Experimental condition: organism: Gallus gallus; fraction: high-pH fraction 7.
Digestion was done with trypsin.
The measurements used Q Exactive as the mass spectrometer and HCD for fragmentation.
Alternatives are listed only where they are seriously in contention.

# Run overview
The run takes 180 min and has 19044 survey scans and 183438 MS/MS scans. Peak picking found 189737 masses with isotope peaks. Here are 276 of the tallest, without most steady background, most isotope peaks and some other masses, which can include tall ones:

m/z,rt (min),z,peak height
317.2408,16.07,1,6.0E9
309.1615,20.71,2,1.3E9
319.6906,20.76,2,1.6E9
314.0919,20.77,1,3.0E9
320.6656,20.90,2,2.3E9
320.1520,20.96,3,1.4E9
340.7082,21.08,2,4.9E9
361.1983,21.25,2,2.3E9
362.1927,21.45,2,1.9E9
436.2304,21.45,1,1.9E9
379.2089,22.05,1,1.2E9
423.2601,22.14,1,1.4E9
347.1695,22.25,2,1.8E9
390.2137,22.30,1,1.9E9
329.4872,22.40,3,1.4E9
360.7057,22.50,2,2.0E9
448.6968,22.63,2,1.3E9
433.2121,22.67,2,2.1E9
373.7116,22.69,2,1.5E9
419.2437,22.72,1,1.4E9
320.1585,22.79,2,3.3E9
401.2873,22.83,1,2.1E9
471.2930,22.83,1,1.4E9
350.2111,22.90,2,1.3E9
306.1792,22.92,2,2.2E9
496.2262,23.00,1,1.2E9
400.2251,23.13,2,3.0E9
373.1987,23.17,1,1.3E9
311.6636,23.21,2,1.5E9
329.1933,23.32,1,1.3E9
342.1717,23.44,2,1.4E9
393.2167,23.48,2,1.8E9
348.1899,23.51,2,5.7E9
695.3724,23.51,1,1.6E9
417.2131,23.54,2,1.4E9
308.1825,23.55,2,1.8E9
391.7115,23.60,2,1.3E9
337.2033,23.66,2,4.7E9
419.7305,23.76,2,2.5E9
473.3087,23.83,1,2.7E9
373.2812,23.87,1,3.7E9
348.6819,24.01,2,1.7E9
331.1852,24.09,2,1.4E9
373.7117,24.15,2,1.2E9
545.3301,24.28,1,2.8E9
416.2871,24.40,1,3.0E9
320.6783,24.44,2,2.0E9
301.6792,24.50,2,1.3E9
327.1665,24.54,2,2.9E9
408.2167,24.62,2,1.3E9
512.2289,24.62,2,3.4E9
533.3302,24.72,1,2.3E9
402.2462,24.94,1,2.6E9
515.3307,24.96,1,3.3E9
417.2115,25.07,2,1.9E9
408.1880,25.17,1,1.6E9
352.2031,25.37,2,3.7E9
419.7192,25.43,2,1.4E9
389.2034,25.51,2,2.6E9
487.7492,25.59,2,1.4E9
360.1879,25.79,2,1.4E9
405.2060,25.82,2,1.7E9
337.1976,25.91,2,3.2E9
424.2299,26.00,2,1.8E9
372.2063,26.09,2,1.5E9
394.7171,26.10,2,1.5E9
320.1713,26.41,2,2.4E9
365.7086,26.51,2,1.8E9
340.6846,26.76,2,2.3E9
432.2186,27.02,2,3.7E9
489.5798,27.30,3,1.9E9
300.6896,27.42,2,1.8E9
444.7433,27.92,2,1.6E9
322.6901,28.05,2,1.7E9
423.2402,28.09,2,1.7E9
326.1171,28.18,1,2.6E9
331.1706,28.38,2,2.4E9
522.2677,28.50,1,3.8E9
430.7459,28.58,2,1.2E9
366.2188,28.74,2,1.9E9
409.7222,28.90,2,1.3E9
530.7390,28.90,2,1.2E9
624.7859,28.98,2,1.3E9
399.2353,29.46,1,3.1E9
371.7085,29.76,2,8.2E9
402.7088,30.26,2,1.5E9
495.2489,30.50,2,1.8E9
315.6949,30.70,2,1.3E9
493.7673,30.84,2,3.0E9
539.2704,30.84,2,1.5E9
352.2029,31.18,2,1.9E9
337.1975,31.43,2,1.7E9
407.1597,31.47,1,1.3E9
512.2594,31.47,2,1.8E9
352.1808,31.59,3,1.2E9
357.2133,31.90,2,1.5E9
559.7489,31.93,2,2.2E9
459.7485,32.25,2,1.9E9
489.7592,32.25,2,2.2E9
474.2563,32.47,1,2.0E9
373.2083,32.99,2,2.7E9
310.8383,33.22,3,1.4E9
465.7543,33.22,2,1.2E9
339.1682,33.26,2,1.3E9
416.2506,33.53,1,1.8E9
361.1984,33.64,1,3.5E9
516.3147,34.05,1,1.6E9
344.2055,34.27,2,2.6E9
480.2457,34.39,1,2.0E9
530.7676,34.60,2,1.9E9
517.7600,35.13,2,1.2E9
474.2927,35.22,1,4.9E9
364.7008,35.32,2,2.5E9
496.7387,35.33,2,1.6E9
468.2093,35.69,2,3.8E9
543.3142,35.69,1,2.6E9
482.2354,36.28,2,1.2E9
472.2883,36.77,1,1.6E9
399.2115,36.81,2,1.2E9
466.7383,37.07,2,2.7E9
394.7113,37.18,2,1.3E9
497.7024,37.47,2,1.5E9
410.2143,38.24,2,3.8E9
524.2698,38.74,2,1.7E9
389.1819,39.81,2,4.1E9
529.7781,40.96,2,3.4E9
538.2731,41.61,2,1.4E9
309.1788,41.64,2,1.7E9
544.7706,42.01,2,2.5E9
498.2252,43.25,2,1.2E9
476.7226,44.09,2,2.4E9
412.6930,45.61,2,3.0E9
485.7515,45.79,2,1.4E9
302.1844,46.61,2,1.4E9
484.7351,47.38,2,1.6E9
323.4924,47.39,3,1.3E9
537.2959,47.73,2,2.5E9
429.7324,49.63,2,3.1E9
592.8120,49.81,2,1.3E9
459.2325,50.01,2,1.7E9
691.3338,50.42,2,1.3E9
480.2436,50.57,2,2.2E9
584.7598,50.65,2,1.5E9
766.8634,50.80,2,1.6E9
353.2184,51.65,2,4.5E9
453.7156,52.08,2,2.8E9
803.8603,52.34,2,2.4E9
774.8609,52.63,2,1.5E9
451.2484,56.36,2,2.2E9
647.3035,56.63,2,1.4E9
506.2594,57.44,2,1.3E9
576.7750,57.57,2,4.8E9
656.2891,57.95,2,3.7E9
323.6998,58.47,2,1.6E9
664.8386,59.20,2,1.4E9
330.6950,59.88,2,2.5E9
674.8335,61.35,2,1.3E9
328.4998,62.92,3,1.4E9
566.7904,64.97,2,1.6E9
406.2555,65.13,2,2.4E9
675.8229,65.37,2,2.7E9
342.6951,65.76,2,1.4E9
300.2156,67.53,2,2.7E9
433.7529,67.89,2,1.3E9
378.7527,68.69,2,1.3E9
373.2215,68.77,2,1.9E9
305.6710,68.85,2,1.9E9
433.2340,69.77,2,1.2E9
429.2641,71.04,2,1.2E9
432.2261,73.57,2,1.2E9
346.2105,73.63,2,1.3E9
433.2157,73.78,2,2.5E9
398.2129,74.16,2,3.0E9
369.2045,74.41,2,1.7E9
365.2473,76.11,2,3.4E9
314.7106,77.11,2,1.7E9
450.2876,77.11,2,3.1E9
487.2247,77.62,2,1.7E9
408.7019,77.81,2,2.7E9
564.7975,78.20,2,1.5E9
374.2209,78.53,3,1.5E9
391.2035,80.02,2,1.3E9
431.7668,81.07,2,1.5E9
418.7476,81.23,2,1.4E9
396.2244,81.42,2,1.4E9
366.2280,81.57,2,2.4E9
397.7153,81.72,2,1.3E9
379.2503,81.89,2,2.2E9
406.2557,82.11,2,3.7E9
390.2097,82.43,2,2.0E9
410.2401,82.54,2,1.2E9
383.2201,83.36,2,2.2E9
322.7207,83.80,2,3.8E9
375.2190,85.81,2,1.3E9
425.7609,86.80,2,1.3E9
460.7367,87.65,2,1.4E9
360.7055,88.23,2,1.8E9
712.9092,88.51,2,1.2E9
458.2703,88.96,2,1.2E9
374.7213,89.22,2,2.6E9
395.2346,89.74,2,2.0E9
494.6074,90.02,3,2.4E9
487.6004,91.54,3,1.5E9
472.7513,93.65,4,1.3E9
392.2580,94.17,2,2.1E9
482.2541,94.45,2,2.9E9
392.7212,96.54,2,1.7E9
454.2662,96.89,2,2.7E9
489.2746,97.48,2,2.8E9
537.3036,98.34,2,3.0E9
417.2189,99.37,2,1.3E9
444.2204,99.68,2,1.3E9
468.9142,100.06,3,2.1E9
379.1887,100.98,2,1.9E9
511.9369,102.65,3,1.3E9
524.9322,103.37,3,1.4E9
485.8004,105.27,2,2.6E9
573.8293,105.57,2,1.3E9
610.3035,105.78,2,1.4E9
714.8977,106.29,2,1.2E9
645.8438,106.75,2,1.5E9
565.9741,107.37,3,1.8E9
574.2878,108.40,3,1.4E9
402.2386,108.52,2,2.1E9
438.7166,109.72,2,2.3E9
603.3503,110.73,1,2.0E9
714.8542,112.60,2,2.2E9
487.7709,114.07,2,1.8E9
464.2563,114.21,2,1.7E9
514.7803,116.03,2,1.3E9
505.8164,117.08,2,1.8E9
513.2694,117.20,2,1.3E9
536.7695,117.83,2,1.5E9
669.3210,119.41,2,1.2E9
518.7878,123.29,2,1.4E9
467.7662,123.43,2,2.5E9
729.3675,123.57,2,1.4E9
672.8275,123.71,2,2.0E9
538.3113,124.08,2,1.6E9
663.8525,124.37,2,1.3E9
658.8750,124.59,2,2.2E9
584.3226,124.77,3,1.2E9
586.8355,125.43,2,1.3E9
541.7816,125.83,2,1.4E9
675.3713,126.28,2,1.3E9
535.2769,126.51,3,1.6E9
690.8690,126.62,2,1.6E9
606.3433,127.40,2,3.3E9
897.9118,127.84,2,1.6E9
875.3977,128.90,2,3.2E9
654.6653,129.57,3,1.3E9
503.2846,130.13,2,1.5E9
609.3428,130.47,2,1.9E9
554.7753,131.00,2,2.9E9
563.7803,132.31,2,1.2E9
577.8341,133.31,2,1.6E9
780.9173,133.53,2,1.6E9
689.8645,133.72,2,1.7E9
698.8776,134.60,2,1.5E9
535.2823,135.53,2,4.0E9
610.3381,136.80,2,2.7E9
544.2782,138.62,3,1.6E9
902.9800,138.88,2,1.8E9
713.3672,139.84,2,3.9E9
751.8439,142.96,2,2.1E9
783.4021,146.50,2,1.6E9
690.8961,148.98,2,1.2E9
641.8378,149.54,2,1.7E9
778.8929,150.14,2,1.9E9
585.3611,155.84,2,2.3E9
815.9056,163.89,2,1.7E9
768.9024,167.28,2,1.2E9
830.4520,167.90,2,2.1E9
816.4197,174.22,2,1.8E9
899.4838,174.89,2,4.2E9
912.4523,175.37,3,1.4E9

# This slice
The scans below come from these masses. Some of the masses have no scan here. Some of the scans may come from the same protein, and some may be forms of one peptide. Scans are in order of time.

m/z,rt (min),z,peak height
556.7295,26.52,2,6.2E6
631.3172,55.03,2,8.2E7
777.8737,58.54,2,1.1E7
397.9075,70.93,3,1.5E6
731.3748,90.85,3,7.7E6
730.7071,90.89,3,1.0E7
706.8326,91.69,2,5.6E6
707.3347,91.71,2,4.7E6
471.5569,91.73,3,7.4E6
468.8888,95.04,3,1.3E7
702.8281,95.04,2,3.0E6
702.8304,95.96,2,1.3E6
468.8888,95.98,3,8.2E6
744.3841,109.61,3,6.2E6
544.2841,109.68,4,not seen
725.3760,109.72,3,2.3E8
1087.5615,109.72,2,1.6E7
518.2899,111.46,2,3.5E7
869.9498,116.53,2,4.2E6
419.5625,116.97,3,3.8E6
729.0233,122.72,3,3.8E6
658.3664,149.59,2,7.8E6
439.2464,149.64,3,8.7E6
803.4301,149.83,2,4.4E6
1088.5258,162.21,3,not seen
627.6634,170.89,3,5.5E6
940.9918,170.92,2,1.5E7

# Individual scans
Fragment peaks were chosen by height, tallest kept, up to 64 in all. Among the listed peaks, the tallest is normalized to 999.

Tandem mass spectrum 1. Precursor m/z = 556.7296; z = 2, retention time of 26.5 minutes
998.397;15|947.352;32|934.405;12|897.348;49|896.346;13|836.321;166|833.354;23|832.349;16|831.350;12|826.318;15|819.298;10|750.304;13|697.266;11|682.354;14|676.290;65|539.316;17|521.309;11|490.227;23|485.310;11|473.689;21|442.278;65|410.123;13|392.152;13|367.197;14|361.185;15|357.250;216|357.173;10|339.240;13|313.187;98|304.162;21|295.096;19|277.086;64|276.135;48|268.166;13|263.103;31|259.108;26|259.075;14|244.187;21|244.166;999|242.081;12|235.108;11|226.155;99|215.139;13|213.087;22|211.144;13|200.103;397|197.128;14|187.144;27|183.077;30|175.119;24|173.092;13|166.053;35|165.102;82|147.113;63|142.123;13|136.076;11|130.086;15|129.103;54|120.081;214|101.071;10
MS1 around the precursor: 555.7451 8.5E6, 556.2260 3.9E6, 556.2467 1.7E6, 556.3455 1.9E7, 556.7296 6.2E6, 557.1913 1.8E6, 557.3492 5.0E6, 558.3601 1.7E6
Call: FQC[+57.0215]GEEERG selected as M+1 (prob. 80%)
Labelled peaks: imm Q at 101.071, imm F at 120.081, b2-NH3 at 259.108, b2 at 276.135, y3 at 361.185, y8-H2O^2 at 473.689, y4 at 490.227, y6 at 676.290, y7-NH3 at 819.298, y7 at 836.321, y8-NH3 at 947.352

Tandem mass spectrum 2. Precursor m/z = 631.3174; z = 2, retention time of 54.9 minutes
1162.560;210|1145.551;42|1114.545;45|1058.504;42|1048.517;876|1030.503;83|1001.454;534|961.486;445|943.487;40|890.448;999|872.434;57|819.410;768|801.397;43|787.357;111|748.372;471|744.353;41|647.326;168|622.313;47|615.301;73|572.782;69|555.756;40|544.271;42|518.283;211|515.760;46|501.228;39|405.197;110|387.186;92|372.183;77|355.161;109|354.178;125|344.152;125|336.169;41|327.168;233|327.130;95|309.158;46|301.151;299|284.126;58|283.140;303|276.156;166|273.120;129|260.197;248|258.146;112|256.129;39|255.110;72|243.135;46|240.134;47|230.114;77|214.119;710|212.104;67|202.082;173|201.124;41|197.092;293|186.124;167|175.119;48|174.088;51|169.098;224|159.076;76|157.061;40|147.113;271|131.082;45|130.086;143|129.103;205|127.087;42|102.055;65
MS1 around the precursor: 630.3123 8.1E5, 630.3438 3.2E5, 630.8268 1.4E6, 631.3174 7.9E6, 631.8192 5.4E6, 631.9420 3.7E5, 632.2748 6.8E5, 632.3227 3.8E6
Call: VNSAAATELEEK (prob. 99%)
Labelled peaks: imm E at 102.055, y1-H2O at 129.103, y1-NH3 at 130.086, internal SA-CO at 131.082, y1 at 147.113, internal SA at 159.076, internal NS-CO at 174.088, a2 at 186.124, b2-NH3 at 197.092, internal NS at 202.082, internal SAA-H2O at 212.104, b2 at 214.119, internal SAA at 230.114, internal EL at 243.135, internal NSA-H2O at 255.110, y2-H2O at 258.146, internal NSA at 273.120, y2 at 276.156, b3-H2O at 283.140, b3-NH3 at 284.126, b3 at 301.151, b4-H2O at 354.178, b4-NH3 at 355.161, y3-H2O at 387.186, y3 at 405.197, y10-H2O^2 at 515.760, y4 at 518.283, y11-H2O^2 at 572.782, parent-H2O^2 at 622.313, y5 at 647.326, b8 at 744.353, y6 at 748.372, y7-H2O at 801.397, y7 at 819.410, y8-H2O at 872.434, y8 at 890.448, y9 at 961.486, y10-H2O at 1030.503, y10 at 1048.517, y11 at 1162.560

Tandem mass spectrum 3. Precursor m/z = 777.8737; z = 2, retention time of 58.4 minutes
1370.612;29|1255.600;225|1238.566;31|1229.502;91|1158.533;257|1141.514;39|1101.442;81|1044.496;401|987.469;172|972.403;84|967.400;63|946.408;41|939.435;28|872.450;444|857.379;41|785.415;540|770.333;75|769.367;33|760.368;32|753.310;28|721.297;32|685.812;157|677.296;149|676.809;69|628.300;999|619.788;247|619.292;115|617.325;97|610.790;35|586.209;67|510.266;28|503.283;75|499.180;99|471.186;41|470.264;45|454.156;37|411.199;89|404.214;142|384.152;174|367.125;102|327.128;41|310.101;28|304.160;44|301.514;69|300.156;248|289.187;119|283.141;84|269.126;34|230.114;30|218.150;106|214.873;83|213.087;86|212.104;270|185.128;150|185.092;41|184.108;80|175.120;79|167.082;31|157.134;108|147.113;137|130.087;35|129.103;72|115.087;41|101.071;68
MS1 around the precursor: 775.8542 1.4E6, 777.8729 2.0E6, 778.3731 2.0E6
Call: LADPNGDSPANVDAAK (prob. 99%)
Labelled peaks: y1-H2O at 129.103, y1-NH3 at 130.087, y1 at 147.113, a2 at 157.134, internal SP-H2O at 167.082, internal PN-CO at 184.108, internal SP at 185.092, b2 at 185.128, internal PN at 212.104, internal DP at 213.087, y2 at 218.150, internal PNG at 269.126, internal PAN at 283.141, y3 at 289.187, b3 at 300.156, internal DPN at 327.128, internal DPNG at 384.152, y4 at 404.214, internal PNGDS at 471.186, y5 at 503.283, y6 at 617.325, y13-H2O^2 at 619.292, y13-NH3^2 at 619.788, y13^2 at 628.300, y14-H2O^2 at 676.809, y14-NH3^2 at 677.296, y14^2 at 685.812, b8-NH3 at 753.310, parent-NH3^2 at 769.367, b8 at 770.333, y8 at 785.415, y9 at 872.450, y10 at 987.469, y11 at 1044.496, y12-NH3 at 1141.514, y12 at 1158.533, y13-NH3 at 1238.566, y13 at 1255.600, y14 at 1370.612

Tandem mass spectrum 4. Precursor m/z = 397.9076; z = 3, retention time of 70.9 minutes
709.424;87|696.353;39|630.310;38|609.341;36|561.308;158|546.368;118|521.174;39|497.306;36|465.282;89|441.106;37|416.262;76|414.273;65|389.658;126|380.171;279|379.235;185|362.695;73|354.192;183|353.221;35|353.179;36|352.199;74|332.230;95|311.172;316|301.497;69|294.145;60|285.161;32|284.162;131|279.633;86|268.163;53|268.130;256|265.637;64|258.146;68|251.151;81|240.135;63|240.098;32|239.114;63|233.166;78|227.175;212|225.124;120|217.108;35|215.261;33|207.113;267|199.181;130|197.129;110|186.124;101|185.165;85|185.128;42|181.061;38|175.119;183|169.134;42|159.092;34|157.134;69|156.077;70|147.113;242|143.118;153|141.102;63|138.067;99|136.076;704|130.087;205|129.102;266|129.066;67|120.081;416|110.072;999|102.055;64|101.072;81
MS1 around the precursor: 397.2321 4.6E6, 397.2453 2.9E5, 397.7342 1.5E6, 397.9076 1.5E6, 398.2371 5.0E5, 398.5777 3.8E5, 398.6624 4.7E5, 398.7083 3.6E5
Call: QQLIYTIK[+57.0215]K (prob. 90%)
Labelled peaks: a1 at 101.072, y1-H2O at 129.102, y1-NH3 at 130.087, imm Y at 136.076, y1 at 147.113, b2-H2O at 239.114, b2-NH3 at 240.098, y2 at 332.230, b3-H2O at 352.199, b3-NH3 at 353.179, b4-H2O at 465.282, y4 at 546.368, y5 at 709.424

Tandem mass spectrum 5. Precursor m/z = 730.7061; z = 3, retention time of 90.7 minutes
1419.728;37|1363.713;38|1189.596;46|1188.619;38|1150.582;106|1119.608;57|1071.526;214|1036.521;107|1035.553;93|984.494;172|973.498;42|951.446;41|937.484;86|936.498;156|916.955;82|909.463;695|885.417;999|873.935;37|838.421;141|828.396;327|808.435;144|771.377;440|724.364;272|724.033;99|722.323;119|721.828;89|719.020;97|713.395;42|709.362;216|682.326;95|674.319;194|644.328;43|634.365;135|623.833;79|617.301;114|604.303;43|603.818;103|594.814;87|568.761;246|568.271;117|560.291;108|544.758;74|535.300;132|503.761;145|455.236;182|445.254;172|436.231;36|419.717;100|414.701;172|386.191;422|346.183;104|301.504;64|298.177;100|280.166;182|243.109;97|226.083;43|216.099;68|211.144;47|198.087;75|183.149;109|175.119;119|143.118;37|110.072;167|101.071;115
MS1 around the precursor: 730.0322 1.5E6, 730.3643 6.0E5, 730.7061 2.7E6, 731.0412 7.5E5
Call: VAQHVVGM[+15.9949]APLSVGGPGGDVGGGR (prob. 99%)
Labelled peaks: imm Q at 101.071, imm H at 110.072, a2 at 143.118, y1 at 175.119, internal PL-CO at 183.149, internal PL at 211.144, internal PLS-H2O at 280.166, internal PLS at 298.177, y4 at 346.183, y9^2 at 386.191, y10^2 at 414.701, b8^2 at 419.717, b4 at 436.231, y5 at 445.254, b9^2 at 455.236, b10^2 at 503.761, b5 at 535.300, b12-H2O^2 at 594.814, b12^2 at 603.818, y7 at 617.301, b6 at 634.365, y8 at 674.319, y9 at 771.377, y10 at 828.396, b8 at 838.421, y11 at 885.417, b9 at 909.463, y12 at 984.494, y13 at 1071.526, b11 at 1119.608, b12-H2O at 1188.619, b12-NH3 at 1189.596

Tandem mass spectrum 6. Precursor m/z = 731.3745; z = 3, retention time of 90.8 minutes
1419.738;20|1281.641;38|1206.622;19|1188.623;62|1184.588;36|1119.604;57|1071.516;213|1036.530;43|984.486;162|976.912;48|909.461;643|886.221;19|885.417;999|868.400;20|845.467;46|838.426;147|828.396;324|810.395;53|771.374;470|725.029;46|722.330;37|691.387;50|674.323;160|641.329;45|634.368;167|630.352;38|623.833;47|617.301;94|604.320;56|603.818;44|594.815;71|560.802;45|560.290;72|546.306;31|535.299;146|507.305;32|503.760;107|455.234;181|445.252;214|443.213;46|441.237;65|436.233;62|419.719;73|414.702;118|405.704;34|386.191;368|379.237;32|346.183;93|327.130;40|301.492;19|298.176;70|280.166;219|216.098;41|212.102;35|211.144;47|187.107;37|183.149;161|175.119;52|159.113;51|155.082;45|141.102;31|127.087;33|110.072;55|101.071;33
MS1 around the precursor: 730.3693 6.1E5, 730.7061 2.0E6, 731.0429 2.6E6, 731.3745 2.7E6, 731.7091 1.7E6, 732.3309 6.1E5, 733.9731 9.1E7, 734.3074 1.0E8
Call: VAQHVVGM[+15.9949]APLSVGGPGGDVGGGR selected as M+2 (prob. 99%)
Labelled peaks: imm Q at 101.071, imm H at 110.072, internal GP-CO at 127.087, internal GP at 155.082, internal SV-CO at 159.113, y1 at 175.119, internal PL-CO at 183.149, internal SV at 187.107, internal PL at 211.144, internal GGP at 212.102, internal PLS-H2O at 280.166, internal PLS at 298.176, internal PGGD at 327.130, y4 at 346.183, y9^2 at 386.191, y10^2 at 414.702, b8^2 at 419.719, b4 at 436.233, y11^2 at 443.213, y5 at 445.252, b9^2 at 455.234, b10^2 at 503.760, a5 at 507.305, b5 at 535.299, b12-H2O^2 at 594.815, b12^2 at 603.818, b12^2 iso1 at 604.320, y7 at 617.301, b6 at 634.368, y15^2 at 641.329, y8 at 674.323, b7 at 691.387, parent-NH3^3 at 725.029, y9 at 771.374, y10 at 828.396, b8 at 838.426, b9-CH4SO at 845.467, y11 at 885.417, b9 at 909.461, y12 at 984.486, y13 at 1071.516, b11 at 1119.604, b12-H2O at 1188.623, b12 at 1206.622, b15 at 1419.738

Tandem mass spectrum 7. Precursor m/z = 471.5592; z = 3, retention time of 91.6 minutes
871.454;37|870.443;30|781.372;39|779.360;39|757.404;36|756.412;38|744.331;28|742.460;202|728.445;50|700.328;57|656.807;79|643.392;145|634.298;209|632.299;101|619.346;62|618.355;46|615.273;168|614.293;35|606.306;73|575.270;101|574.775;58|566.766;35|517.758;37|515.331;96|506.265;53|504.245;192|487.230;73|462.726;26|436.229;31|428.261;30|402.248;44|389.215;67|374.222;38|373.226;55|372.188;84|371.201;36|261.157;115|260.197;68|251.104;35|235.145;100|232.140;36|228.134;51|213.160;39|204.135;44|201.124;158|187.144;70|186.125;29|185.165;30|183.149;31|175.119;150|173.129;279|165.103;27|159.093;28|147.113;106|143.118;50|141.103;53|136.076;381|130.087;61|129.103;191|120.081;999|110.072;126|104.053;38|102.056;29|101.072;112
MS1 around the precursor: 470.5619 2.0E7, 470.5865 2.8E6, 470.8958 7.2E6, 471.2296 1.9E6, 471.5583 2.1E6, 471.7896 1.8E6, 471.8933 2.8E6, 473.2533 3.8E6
Call: KWDGFFQDQGGK (prob. 99%)
Labelled peaks: imm Q at 101.072, imm F at 120.081, y1-H2O at 129.103, y1-NH3 at 130.087, y1 at 147.113, imm W at 159.093, y2-H2O at 186.125, y2 at 204.135, y3 at 261.157, y4-H2O at 371.201, y4-NH3 at 372.188, y4 at 389.215, b4 at 487.230, y5 at 504.245, a5 at 606.306, y6-H2O at 614.293, y6-NH3 at 615.273, y6 at 632.299, b5 at 634.298, y7 at 779.360, b6 at 781.372

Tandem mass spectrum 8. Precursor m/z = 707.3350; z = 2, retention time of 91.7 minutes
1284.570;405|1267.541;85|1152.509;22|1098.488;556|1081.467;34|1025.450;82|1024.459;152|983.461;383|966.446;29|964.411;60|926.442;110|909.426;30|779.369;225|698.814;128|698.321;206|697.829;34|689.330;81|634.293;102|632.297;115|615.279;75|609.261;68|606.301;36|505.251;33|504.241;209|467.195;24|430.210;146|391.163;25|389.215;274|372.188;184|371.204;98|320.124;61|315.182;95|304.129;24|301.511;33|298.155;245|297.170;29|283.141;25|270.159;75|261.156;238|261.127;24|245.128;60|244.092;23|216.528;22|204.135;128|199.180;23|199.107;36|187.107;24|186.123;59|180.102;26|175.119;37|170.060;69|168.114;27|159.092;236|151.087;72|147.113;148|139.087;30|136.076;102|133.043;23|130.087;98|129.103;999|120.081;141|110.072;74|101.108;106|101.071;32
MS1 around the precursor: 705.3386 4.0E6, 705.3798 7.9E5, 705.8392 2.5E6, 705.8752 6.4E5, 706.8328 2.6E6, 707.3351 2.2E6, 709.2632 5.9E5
Call: KWDGFFQDQGGK selected as M+1 (prob. 99%)
Labelled peaks: imm Q at 101.071, a1 at 101.108, imm F at 120.081, y1-H2O at 129.103, y1-NH3 at 130.087, y1 at 147.113, imm W at 159.092, y2-H2O at 186.123, y2-NH3 at 187.107, y2 at 204.135, internal QD at 244.092, y3 at 261.156, b2-H2O at 297.170, b2-NH3 at 298.155, b2 at 315.182, internal DGF at 320.124, y4-H2O at 371.204, y4-NH3 at 372.188, y4 at 389.215, internal FQD at 391.163, b3 at 430.210, internal DGFF at 467.195, y5 at 504.241, a5 at 606.301, y6-NH3 at 615.279, y6 at 632.297, b5 at 634.293, parent-H2O^2 at 697.829, parent-NH3^2 at 698.321, y7 at 779.369, b7 at 909.426, y8 at 926.442, y9-NH3 at 966.446, y9 at 983.461, b8 at 1024.459, y10-NH3 at 1081.467, y10 at 1098.488, b9 at 1152.509, y11-NH3 at 1267.541, y11 at 1284.570

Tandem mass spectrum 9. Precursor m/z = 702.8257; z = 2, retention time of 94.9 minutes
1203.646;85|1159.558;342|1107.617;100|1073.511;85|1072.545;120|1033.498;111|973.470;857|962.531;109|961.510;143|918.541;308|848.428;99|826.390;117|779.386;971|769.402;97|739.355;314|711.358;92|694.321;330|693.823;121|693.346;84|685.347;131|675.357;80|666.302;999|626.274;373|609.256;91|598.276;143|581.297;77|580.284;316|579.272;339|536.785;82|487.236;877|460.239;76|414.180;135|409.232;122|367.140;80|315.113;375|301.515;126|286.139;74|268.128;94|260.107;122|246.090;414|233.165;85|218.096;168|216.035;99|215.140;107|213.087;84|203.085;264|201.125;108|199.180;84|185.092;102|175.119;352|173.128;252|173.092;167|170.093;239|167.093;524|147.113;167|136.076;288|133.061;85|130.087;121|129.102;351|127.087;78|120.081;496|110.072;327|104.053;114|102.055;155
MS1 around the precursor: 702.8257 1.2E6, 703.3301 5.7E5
Call: NMSVH[+57.0215]LSPC[+57.0215]FR (prob. 90%)
Labelled peaks: imm M at 104.053, imm H at 110.072, imm F at 120.081, internal LS-CO at 173.128, y1 at 175.119, internal SP at 185.092, internal LS at 201.125, a2 at 218.096, b2 at 246.090, b3-H2O at 315.113, b4-H2O at 414.180, y7^2 at 487.236, y4 at 579.272, y9^2 at 580.284, a5 at 598.276, b5 at 626.274, y5 at 666.302, parent-H2O^2 at 693.823, parent-NH3^2 at 694.321, a6 at 711.358, b6 at 739.355, y6 at 779.386, b7 at 826.390, y7 at 973.470, y8 at 1072.545, y9 at 1159.558

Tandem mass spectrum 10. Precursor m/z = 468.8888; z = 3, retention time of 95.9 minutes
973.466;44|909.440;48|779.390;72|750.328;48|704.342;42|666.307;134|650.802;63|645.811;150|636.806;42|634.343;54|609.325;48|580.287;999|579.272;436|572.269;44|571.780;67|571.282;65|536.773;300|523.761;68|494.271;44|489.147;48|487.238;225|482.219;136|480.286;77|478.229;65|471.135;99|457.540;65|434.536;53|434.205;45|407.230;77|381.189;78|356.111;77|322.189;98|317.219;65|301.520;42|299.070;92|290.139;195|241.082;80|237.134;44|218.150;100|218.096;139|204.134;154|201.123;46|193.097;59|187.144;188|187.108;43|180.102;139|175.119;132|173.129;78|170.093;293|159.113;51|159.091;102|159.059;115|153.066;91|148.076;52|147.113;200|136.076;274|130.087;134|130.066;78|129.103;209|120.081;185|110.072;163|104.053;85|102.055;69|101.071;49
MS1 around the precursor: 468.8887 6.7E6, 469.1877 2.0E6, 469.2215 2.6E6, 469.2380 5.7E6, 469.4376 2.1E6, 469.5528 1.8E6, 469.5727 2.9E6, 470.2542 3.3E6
Same neutral mass as scan 9, in a different charge state. The peaks in common include that scan's y1, y4, y5, y6, y7, y7^2 and y9^2.
Call: NMSVH[+57.0215]LSPC[+57.0215]FR (prob. 90%)
Labelled peaks: imm M at 104.053, imm H at 110.072, imm F at 120.081, internal SV-CO at 159.113, internal LS-CO at 173.129, y1 at 175.119, internal SV at 187.108, internal LS at 201.123, a2 at 218.096, y4^2 at 290.139, y2 at 322.189, y6-H2O^2 at 381.189, y7-H2O^2 at 478.229, y3 at 482.219, y7^2 at 487.238, internal SVH[+57.0215]L at 494.271, y8^2 at 536.773, y9-H2O^2 at 571.282, y9-NH3^2 at 571.780, y4 at 579.272, y9^2 at 580.287, y10-H2O^2 at 636.806, y10^2 at 645.811, y5 at 666.307, y6 at 779.390, y7 at 973.466

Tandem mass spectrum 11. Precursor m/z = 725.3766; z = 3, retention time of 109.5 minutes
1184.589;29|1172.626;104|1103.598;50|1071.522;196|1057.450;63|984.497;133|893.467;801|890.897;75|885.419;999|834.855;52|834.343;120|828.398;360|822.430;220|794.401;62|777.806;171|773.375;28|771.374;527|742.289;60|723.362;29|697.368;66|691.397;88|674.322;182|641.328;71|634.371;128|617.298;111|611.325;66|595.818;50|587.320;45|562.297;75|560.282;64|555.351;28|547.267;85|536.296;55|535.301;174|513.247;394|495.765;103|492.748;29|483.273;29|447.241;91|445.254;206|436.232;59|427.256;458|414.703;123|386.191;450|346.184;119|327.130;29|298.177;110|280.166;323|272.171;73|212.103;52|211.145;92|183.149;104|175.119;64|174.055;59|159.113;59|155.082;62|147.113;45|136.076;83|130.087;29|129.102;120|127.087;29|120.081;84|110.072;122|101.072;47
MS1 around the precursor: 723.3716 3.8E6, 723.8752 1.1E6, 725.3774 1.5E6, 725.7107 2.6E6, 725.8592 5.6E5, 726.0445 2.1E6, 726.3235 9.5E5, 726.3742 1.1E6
Relative to scan 5, this peptide measures about 15.99 Da lighter. Recurring here: scan 5's y8, y9, y9^2, y10, y10^2, y11, y12 and y13. Moved by the same mass, divided by the ion's charge: scan 5's b8 to 822.430, b9 to 893.467, b9^2 to 447.241, b10^2 to 495.765, b11 to 1103.598.
Call: VAQHVVGMAPLSVGGPGGDVGGGR (prob. 99%)
Labelled peaks: imm Q at 101.072, imm H at 110.072, internal GP-CO at 127.087, internal GP at 155.082, y1 at 175.119, internal PL-CO at 183.149, internal PL at 211.145, internal GGP at 212.103, internal PLS-H2O at 280.166, internal PLS at 298.177, internal PGGD at 327.130, y4 at 346.184, y9^2 at 386.191, y10^2 at 414.703, b4 at 436.232, y5 at 445.254, b9^2 at 447.241, y12^2 at 492.748, b10^2 at 495.765, b5 at 535.301, y6 at 560.282, b12^2 at 595.818, y7 at 617.298, b6 at 634.371, y15^2 at 641.328, y8 at 674.322, b7 at 691.397, y9 at 771.374, b8 at 822.430, y10 at 828.398, y11 at 885.419, b9 at 893.467, y12 at 984.497, y13 at 1071.522, b11 at 1103.598, b12-H2O at 1172.626

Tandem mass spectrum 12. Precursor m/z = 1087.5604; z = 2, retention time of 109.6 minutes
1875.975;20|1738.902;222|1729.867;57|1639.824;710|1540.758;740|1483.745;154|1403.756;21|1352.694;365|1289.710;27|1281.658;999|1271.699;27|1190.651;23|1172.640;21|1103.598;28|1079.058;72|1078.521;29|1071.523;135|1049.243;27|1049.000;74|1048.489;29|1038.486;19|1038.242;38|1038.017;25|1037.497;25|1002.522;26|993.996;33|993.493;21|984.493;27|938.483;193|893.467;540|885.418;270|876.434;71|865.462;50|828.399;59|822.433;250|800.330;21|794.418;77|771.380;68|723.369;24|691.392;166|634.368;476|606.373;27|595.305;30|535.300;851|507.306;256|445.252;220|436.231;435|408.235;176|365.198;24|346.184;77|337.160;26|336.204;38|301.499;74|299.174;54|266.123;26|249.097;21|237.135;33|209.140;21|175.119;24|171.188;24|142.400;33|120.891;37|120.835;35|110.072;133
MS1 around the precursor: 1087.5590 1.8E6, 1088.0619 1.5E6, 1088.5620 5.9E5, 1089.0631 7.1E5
The same neutral mass as scan 11, in a different charge state and at about the same time. Shared peaks include that scan's y1, y4, y5, y9, y10, y11, y12 and y13.
Call: VAQHVVGMAPLSVGGPGGDVGGGR (prob. 99%)
Labelled peaks: imm H at 110.072, y1 at 175.119, internal HV-CO at 209.140, internal HV at 237.135, internal QH at 266.123, b3 at 299.174, internal HVV at 336.204, internal AQH at 337.160, y4 at 346.184, internal QHV at 365.198, a4 at 408.235, b4 at 436.231, y5 at 445.252, a5 at 507.306, b5 at 535.300, a6 at 606.373, b6 at 634.368, b7 at 691.392, y9 at 771.380, b8 at 822.433, y10 at 828.399, b9-NH3 at 876.434, y11 at 885.418, b9 at 893.467, y21^2 at 938.483, y12 at 984.493, y22-H2O^2 at 993.493, y22-NH3^2 at 993.996, y22^2 at 1002.522, y23^2 at 1038.017, y13 at 1071.523, parent-NH3^2 at 1079.058, b11 at 1103.598, b12-H2O at 1172.640, b12 at 1190.651, b13-H2O at 1271.699, y15 at 1281.658, b13 at 1289.710, y16 at 1352.694, b15 at 1403.756, y17 at 1483.745, y18 at 1540.758, y19 at 1639.824, b19 at 1729.867, y20 at 1738.902, y21 at 1875.975

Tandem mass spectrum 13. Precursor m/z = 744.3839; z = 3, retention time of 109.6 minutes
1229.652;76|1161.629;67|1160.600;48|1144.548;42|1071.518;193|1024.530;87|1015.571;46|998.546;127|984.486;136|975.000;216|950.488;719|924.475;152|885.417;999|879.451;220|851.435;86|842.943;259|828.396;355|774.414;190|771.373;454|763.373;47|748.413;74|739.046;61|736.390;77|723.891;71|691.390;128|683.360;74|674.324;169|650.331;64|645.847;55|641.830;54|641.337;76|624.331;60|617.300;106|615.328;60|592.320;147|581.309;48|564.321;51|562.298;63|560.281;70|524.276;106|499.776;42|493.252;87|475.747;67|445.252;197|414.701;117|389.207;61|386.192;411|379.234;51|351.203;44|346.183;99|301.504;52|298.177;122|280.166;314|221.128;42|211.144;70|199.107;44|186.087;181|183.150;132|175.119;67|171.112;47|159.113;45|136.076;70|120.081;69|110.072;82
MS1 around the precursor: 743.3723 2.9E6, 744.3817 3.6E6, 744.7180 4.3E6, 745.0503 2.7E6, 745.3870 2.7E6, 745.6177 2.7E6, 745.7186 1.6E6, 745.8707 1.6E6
Against scan 11, the neutral mass is about 57.02 Da heavier. Shared peaks include scan 11's y9, y9^2, y10, y10^2, y11, y12, y13 and y15^2. Moved by the same mass: scan 11's b4 to 493.252, b5 to 592.320, b6 to 691.390, b7 to 748.413, b8 to 879.451.
Call: VAQH[+57.0215]VVGMAPLSVGGPGGDVGGGR (prob. 70%)
Labelled peaks: imm H at 110.072, b2 at 171.112, y1 at 175.119, internal PL-CO at 183.150, internal PL at 211.144, internal PLS-H2O at 280.166, internal PLS at 298.177, y4 at 346.183, y9^2 at 386.192, y10^2 at 414.701, y5 at 445.252, b9^2 at 475.747, b4 at 493.252, b10^2 at 524.276, y6 at 560.281, a5 at 564.321, b5 at 592.320, b12-H2O^2 at 615.328, y7 at 617.300, b12^2 at 624.331, y15^2 at 641.337, y8 at 674.324, b6 at 691.390, b7 at 748.413, y9 at 771.373, y10 at 828.396, b8 at 879.451, y11 at 885.417, b9 at 950.488, y12 at 984.486, y13 at 1071.518, b12-H2O at 1229.652

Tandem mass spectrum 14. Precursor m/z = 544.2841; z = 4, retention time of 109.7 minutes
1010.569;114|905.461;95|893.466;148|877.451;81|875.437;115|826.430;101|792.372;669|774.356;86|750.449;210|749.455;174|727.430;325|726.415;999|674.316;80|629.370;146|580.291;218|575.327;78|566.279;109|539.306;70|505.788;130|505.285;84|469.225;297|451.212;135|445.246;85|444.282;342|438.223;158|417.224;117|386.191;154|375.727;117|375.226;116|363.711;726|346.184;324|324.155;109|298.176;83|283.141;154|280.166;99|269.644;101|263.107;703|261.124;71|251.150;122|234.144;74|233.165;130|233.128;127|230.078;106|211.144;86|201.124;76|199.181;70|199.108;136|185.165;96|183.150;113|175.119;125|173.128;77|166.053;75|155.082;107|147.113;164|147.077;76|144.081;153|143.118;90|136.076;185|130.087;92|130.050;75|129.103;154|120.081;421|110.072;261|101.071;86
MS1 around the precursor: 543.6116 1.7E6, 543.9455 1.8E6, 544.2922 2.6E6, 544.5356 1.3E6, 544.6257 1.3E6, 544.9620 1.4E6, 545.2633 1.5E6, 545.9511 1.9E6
Same neutral mass as scan 11, at another charge and at about the same time. The peaks in common include scan 11's b9, y1, y4, y5, y8 and y9^2.
Call: VAQHVVGMAPLSVGGPGGDVGGGR (prob. 90%)
Labelled peaks: imm Q at 101.071, imm H at 110.072, a2 at 143.118, y1 at 175.119, y4 at 346.184, y9^2 at 386.191, y5 at 445.246, y8 at 674.316, b9 at 893.466

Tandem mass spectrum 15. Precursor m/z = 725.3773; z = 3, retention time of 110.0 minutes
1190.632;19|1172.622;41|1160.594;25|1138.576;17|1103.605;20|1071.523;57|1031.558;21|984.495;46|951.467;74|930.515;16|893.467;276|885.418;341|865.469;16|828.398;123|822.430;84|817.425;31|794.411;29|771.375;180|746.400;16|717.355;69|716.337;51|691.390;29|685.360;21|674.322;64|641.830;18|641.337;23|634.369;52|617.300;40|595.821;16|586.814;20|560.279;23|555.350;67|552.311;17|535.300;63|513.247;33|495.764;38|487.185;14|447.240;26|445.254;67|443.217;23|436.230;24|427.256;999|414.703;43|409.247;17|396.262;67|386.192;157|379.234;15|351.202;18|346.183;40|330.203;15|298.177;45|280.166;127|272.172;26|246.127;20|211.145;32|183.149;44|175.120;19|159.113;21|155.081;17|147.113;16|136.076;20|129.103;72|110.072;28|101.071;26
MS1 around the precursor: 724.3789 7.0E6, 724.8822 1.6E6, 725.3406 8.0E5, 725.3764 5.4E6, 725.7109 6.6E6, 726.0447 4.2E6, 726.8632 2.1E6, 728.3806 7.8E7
The same precursor as scan 11. Shared peaks include that scan's y9, y9^2, y10, y10^2, y11, y12, y13 and y15^2.
Call: VAQHVVGMAPLSVGGPGGDVGGGR (prob. 99%)
Labelled peaks: imm Q at 101.071, imm H at 110.072, internal GP at 155.081, y1 at 175.120, internal PL-CO at 183.149, internal PL at 211.145, internal PLS-H2O at 280.166, internal PLS at 298.177, y4 at 346.183, y9^2 at 386.192, y10^2 at 414.703, b4 at 436.230, y11^2 at 443.217, y5 at 445.254, b9^2 at 447.240, b10^2 at 495.764, b5 at 535.300, b11^2 at 552.311, y6 at 560.279, b12-H2O^2 at 586.814, b12^2 at 595.821, y7 at 617.300, b6 at 634.369, y15^2 at 641.337, y8 at 674.322, b7 at 691.390, y9 at 771.375, b8 at 822.430, y10 at 828.398, a9 at 865.469, y11 at 885.418, b9 at 893.467, y12 at 984.495, y13 at 1071.523, b11 at 1103.605, b12-H2O at 1172.622, b12 at 1190.632
Probable second peptide in the scan: QYETLAEM[+15.9949]VVPR/2 at m/z 726.37, with y2 at 272.172, y7 at 817.425, y8 at 930.515, y9 at 1031.558, y10 at 1160.594

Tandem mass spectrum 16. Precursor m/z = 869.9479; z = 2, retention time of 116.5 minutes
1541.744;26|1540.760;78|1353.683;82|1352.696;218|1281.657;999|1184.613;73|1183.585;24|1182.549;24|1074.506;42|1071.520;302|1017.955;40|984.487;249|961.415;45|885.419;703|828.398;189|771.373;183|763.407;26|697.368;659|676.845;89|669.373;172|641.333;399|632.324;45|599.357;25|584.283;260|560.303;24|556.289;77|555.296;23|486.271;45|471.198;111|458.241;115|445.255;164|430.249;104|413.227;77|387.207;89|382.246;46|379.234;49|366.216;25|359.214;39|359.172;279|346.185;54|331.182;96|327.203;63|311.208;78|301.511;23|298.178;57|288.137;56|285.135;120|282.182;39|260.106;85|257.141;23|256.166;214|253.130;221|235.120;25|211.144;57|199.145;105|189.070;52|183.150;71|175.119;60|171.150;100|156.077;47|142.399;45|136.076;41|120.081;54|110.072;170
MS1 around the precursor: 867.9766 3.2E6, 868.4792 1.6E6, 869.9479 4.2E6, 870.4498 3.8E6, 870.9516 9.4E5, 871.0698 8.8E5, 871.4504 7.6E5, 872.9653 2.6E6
Compared with scan 12, the neutral mass is about 435.22 Da lighter. Recurring here: scan 12's y9, y10, y11, y12, y13, y15, y16 and y18. Moved by the same mass: that scan's b6 to 199.145 (b2 here), b7 to 256.166 (b3 here), b8 to 387.207 (b4 here), b9 to 458.241 (b5 here).
Call: VVGMAPLSVGGPGGDVGGGR (prob. 99%)
Labelled peaks: a2 at 171.150, y1 at 175.119, internal PL-CO at 183.150, internal GM at 189.070, b2 at 199.145, internal PL at 211.144, b3 at 256.166, internal GMA at 260.106, internal APL at 282.182, internal VGM at 288.137, internal PLS at 298.178, y4 at 346.185, internal VGMA at 359.172, a4 at 359.214, b4 at 387.207, a5 at 430.249, y5 at 445.255, b5 at 458.241, b6 at 555.296, y15-H2O^2 at 632.324, y15^2 at 641.333, y16^2 at 676.845, y9 at 771.373, y10 at 828.398, y11 at 885.419, y12 at 984.487, y13 at 1071.520, y14 at 1184.613, y15 at 1281.657, y16 at 1352.696, y18 at 1540.760

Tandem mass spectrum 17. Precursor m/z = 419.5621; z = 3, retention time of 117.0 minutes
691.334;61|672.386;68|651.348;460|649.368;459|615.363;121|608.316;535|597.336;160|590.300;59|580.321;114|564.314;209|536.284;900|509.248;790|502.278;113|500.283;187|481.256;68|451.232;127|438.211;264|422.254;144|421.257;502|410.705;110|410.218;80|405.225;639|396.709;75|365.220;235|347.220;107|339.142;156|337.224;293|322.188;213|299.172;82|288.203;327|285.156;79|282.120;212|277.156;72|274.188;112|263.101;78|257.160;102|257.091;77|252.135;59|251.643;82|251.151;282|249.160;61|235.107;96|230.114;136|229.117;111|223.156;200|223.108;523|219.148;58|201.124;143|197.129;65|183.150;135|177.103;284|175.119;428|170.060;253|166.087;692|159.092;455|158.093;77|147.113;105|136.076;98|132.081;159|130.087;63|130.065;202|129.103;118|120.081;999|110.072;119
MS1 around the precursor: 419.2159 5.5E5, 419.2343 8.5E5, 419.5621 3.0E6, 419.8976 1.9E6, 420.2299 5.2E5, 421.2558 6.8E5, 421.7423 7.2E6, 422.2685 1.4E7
Call: SH[+57.0215]GVAVLDFVR (prob. 55%); alternatively [+57.0215]-SHGVAVLDFVR (prob. 15%)
Too few site-determining ions to place the modification firmly.
Labelled peaks under the best match: imm H at 110.072, imm F at 120.081, y1-NH3 at 158.093, y1 at 175.119, y2-NH3 at 257.160, y2 at 274.188, b2 at 282.120, b3 at 339.142, a4 at 410.218, y3 at 421.257, b4 at 438.211, a5 at 481.256, b5 at 509.248, y4 at 536.284, a6 at 580.321, b6 at 608.316, y5 at 649.368

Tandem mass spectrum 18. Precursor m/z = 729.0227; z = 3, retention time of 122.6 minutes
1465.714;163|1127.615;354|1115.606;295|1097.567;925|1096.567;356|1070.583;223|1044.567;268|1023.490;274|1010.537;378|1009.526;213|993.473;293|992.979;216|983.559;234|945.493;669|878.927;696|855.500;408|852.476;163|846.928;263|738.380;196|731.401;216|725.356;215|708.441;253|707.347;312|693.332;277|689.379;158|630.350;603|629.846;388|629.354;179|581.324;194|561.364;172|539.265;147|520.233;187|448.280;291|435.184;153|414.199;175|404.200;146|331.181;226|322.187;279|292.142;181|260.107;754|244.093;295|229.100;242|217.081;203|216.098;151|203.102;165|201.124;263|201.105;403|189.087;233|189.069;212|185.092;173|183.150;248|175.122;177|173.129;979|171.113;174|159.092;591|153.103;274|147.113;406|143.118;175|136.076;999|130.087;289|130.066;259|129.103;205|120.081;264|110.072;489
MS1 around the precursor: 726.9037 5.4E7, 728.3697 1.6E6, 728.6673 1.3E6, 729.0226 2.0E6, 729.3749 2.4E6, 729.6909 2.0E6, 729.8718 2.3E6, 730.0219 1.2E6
Call: SIPMPGHPVNFSEVTM[+15.9949]AQAR (prob. 45%)
Labelled peaks: imm H at 110.072, imm F at 120.081, a2 at 173.129, y1 at 175.122, b2 at 201.124, y6 at 693.332, y16-CH4SO^2 at 846.928, y16^2 at 878.927, y18^2 at 992.979, y18^2 iso1 at 993.473, y13 at 1465.714

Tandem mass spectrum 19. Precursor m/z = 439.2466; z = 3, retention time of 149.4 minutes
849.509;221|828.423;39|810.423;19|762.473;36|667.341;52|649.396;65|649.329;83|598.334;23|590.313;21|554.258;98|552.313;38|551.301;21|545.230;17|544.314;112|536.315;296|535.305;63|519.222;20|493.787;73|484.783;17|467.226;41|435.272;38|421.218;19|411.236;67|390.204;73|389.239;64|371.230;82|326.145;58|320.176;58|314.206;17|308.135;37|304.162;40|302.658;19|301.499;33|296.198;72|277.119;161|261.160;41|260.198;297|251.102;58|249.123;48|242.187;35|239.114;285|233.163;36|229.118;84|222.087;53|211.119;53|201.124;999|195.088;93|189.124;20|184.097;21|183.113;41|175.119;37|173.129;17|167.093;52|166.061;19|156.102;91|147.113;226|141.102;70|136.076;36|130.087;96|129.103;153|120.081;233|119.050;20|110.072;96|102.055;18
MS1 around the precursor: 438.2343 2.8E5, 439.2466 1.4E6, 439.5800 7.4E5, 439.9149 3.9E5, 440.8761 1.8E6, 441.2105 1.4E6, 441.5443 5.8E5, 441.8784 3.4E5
Call: DITHSIIFEIK (prob. 99%)
Labelled peaks: imm E at 102.055, imm H at 110.072, imm F at 120.081, y1-H2O at 129.103, y1-NH3 at 130.087, y1 at 147.113, a2 at 201.124, internal TH-CO at 211.119, b2 at 229.118, internal TH at 239.114, y2-H2O at 242.187, internal FE-CO at 249.123, y2 at 260.198, internal IF at 261.160, internal FE at 277.119, internal SII-H2O at 296.198, internal THS-H2O at 308.135, internal SII at 314.206, internal THS at 326.145, y3-H2O at 371.230, y3 at 389.239, internal IFE at 390.204, b4 at 467.226, y8-H2O^2 at 484.783, y8^2 at 493.787, y9-H2O^2 at 535.305, y9^2 at 544.314, b5 at 554.258, b6-H2O at 649.329, y5 at 649.396, b6 at 667.341, y6 at 762.473, y7 at 849.509

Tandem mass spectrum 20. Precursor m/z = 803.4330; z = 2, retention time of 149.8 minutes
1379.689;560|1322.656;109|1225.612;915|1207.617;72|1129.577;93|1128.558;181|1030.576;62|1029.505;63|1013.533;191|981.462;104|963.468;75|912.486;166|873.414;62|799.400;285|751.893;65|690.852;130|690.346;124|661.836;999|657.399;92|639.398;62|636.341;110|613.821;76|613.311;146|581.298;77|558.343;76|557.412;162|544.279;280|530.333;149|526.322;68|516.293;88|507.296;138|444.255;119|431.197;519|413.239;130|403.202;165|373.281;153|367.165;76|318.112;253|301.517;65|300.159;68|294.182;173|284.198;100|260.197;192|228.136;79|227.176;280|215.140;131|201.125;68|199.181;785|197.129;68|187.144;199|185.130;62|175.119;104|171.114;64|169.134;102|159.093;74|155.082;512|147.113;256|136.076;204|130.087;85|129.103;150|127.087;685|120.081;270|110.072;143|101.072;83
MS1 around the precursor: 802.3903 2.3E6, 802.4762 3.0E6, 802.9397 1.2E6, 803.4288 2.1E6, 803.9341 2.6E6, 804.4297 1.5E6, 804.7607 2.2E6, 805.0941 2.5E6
Call: IIGPPDTLYEGGVFK (prob. 99%)
Labelled peaks: imm F at 120.081, internal GP-CO at 127.087, y1-H2O at 129.103, y1-NH3 at 130.087, imm Y at 136.076, y1 at 147.113, internal GP at 155.082, internal IG at 171.114, internal TL-CO at 187.144, internal TL-H2O at 197.129, a2 at 199.181, internal TL at 215.140, b2 at 227.176, b3 at 284.198, y2 at 294.182, internal GPPD at 367.165, y5 at 507.296, y11^2 at 613.311, y6 at 636.341, y12^2 at 661.836, y13^2 at 690.346, y13^2 iso1 at 690.852, y7 at 799.400, y8 at 912.486, y9 at 1013.533, y10 at 1128.558, y11 at 1225.612, y12 at 1322.656, y13 at 1379.689

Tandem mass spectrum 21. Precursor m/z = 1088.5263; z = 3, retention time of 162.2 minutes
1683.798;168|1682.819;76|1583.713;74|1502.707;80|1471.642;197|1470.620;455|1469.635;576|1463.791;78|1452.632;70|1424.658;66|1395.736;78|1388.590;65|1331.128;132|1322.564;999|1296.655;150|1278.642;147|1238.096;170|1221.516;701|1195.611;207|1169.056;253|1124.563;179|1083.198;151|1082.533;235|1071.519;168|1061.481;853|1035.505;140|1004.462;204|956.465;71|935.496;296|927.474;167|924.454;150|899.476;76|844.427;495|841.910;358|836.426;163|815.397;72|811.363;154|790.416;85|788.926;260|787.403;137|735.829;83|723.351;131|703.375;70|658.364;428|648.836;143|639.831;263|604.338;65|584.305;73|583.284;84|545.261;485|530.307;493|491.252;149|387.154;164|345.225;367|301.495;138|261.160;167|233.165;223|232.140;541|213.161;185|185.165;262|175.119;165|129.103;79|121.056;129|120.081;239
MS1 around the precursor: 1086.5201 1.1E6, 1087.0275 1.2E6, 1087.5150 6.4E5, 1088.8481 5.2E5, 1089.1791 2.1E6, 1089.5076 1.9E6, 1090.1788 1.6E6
Call: FITEIWHPNVDKN[+0.9840]GDVC[+57.0215]ISILHEPGEDK (prob. 80%)
Labelled peaks: imm F at 120.081, y1-H2O at 129.103, a2 at 233.165, b2 at 261.160, b4 at 491.252, y5 at 545.261, b5 at 604.338, b6 at 790.416, y7 at 811.363, a7 at 899.476, y8 at 924.454, b7 at 927.474, y17^2 at 956.465, parent-H2O^3 at 1082.533, y10 at 1124.563, y21^2 at 1169.056

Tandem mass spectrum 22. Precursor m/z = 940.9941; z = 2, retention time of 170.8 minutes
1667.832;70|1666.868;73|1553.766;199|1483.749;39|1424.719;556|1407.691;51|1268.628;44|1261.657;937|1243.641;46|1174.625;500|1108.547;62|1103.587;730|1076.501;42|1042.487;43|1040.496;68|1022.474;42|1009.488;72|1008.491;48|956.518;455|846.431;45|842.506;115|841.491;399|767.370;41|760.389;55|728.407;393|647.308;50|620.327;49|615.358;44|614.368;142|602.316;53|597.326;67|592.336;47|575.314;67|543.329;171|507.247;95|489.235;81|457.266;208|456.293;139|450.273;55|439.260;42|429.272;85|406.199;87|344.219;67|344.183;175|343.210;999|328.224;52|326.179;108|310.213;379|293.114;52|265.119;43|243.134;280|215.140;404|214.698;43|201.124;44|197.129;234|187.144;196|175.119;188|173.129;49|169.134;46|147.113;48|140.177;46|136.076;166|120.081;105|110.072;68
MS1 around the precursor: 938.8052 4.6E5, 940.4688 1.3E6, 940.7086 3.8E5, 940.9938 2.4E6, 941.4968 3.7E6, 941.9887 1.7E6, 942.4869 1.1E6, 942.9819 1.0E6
Call: LTLEYSAFDINASIPAR (prob. 99%)
Labelled peaks: imm F at 120.081, imm Y at 136.076, internal SI-CO at 173.129, y1 at 175.119, a2 at 187.144, b2-H2O at 197.129, internal SI at 201.124, b2 at 215.140, internal LE at 243.134, internal EY-CO at 265.119, internal EY at 293.114, b3-H2O at 310.213, b3 at 328.224, y3 at 343.210, internal TLE at 344.183, internal LEY at 406.199, a4 at 429.272, b4-H2O at 439.260, y4 at 456.293, b4 at 457.266, internal TLEY at 507.247, y5 at 543.329, a5 at 592.336, b5-H2O at 602.316, y6 at 614.368, b5 at 620.327, y7 at 728.407, b7-H2O at 760.389, y8 at 841.491, y9 at 956.518, b9 at 1040.496, y10 at 1103.587, y11 at 1174.625, y12-H2O at 1243.641, y12 at 1261.657, b13-H2O at 1407.691, y13 at 1424.719, y14 at 1553.766

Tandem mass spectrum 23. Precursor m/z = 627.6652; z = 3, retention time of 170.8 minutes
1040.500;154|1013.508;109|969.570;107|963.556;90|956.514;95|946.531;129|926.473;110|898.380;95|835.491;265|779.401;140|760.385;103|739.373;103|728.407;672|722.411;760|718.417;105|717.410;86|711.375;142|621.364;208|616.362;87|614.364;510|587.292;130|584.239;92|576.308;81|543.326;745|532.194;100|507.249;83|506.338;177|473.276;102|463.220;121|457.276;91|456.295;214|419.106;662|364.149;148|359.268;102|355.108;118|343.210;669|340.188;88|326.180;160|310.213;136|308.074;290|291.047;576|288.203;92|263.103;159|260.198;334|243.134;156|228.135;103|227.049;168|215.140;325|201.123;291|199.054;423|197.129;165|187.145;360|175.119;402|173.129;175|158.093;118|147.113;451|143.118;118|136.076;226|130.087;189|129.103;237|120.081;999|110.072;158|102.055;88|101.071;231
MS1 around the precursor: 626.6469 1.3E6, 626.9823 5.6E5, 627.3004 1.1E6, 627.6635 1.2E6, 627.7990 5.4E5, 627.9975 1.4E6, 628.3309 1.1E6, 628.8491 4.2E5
The same neutral mass as scan 22, in a different charge state and at about the same time. Recurring here: that scan's b9, y1, y3, y4, y5, y6, y7 and y9.
Call: LTLEYSAFDINASIPAR (prob. 99%)
Labelled peaks: imm E at 102.055, imm F at 120.081, imm Y at 136.076, y1-NH3 at 158.093, internal SI-CO at 173.129, y1 at 175.119, a2 at 187.145, b2-H2O at 197.129, internal SI at 201.123, b2 at 215.140, internal IN at 228.135, internal LE at 243.134, internal FD at 263.103, b3-H2O at 310.213, y3-NH3 at 326.180, y3 at 343.210, y4 at 456.295, internal TLEY at 507.249, y5 at 543.326, y6 at 614.364, y7-NH3 at 711.375, y7 at 728.407, b7-H2O at 760.385, y9 at 956.514, b9 at 1040.500

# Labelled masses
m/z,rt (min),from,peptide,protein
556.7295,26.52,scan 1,FQC[+57.0215]GEEERG selected as M+1 (uncertain),"Translation elongation factor EFTs/EF1B dimerisation domain-containing protein (A0A8V1A944), if the peptide is right"
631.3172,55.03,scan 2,VNSAAATELEEK,OPTN
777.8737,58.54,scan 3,LADPNGDSPANVDAAK,UBE2G1
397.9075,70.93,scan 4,QQLIYTIK[+57.0215]K,OPTN
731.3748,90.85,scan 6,VAQHVVGM[+15.9949]APLSVGGPGGDVGGGR selected as M+2,Translation elongation factor EFTs/EF1B dimerisation domain-containing protein (A0A8V1A944)
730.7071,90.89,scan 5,VAQHVVGM[+15.9949]APLSVGGPGGDVGGGR,Translation elongation factor EFTs/EF1B dimerisation domain-containing protein (A0A8V1A944)
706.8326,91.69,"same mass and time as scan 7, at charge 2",KWDGFFQDQGGK,ATG7
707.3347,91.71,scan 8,KWDGFFQDQGGK selected as M+1,ATG7
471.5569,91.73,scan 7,KWDGFFQDQGGK,ATG7
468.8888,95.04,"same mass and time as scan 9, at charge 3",NMSVH[+57.0215]LSPC[+57.0215]FR,RPS11
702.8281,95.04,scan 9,NMSVH[+57.0215]LSPC[+57.0215]FR,RPS11
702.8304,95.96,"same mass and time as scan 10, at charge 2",NMSVH[+57.0215]LSPC[+57.0215]FR,RPS11
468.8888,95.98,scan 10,NMSVH[+57.0215]LSPC[+57.0215]FR,RPS11
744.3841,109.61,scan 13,VAQH[+57.0215]VVGMAPLSVGGPGGDVGGGR (uncertain),"Translation elongation factor EFTs/EF1B dimerisation domain-containing protein (A0A8V1A944), if the peptide is right"
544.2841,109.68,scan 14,VAQHVVGMAPLSVGGPGGDVGGGR,Translation elongation factor EFTs/EF1B dimerisation domain-containing protein (A0A8V1A944)
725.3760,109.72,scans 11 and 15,VAQHVVGMAPLSVGGPGGDVGGGR,Translation elongation factor EFTs/EF1B dimerisation domain-containing protein (A0A8V1A944)
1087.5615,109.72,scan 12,VAQHVVGMAPLSVGGPGGDVGGGR,Translation elongation factor EFTs/EF1B dimerisation domain-containing protein (A0A8V1A944)
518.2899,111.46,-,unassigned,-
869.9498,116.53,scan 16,VVGMAPLSVGGPGGDVGGGR,Translation elongation factor EFTs/EF1B dimerisation domain-containing protein (A0A8V1A944)
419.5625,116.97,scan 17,SH[+57.0215]GVAVLDFVR (uncertain),"Translation elongation factor EFTs/EF1B dimerisation domain-containing protein (A0A8V1A944), if the peptide is right"
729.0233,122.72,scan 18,SIPMPGHPVNFSEVTM[+15.9949]AQAR (only a guess),"ATG7, if the peptide is right"
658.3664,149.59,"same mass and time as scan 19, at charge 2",DITHSIIFEIK,ATG7
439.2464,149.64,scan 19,DITHSIIFEIK,ATG7
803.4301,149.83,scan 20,IIGPPDTLYEGGVFK,UBE2G1
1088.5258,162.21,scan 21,FITEIWHPNVDKN[+0.9840]GDVC[+57.0215]ISILHEPGEDK (uncertain),"UBE2G1, if the peptide is right"
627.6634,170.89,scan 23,LTLEYSAFDINASIPAR,ATG7
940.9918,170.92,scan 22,LTLEYSAFDINASIPAR,ATG7

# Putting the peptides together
- Scans 2 and 4: 2 peptides of Optineurin (OPTN, Q90Z16). These scans cover residues 319-339 of its 556 residues.
- Scans 3 and 20: 2 peptides of Ubiquitin-conjugating enzyme E2 G1 (UBE2G1, P62253, Homo sapiens). These scans cover residues 42-56 and 128-143 of its 170 residues. Scan 21 may belong here too.
- Scans 5, 6, 11, 12, 14, 15 and 16: 2 peptides of Translation elongation factor EFTs/EF1B dimerisation domain-containing protein (A0A8V1A944). These scans cover residues 275-298 of its 359 residues. Scans 1, 13 and 17 may belong here too.
- Scans 7, 8, 19, 22 and 23: 3 peptides of Ubiquitin-like modifier-activating enzyme ATG7 (ATG7, Q5ZKY2). These scans cover residues 69-85, 221-232 and 284-294 of its 709 residues. Scan 18 may belong here too.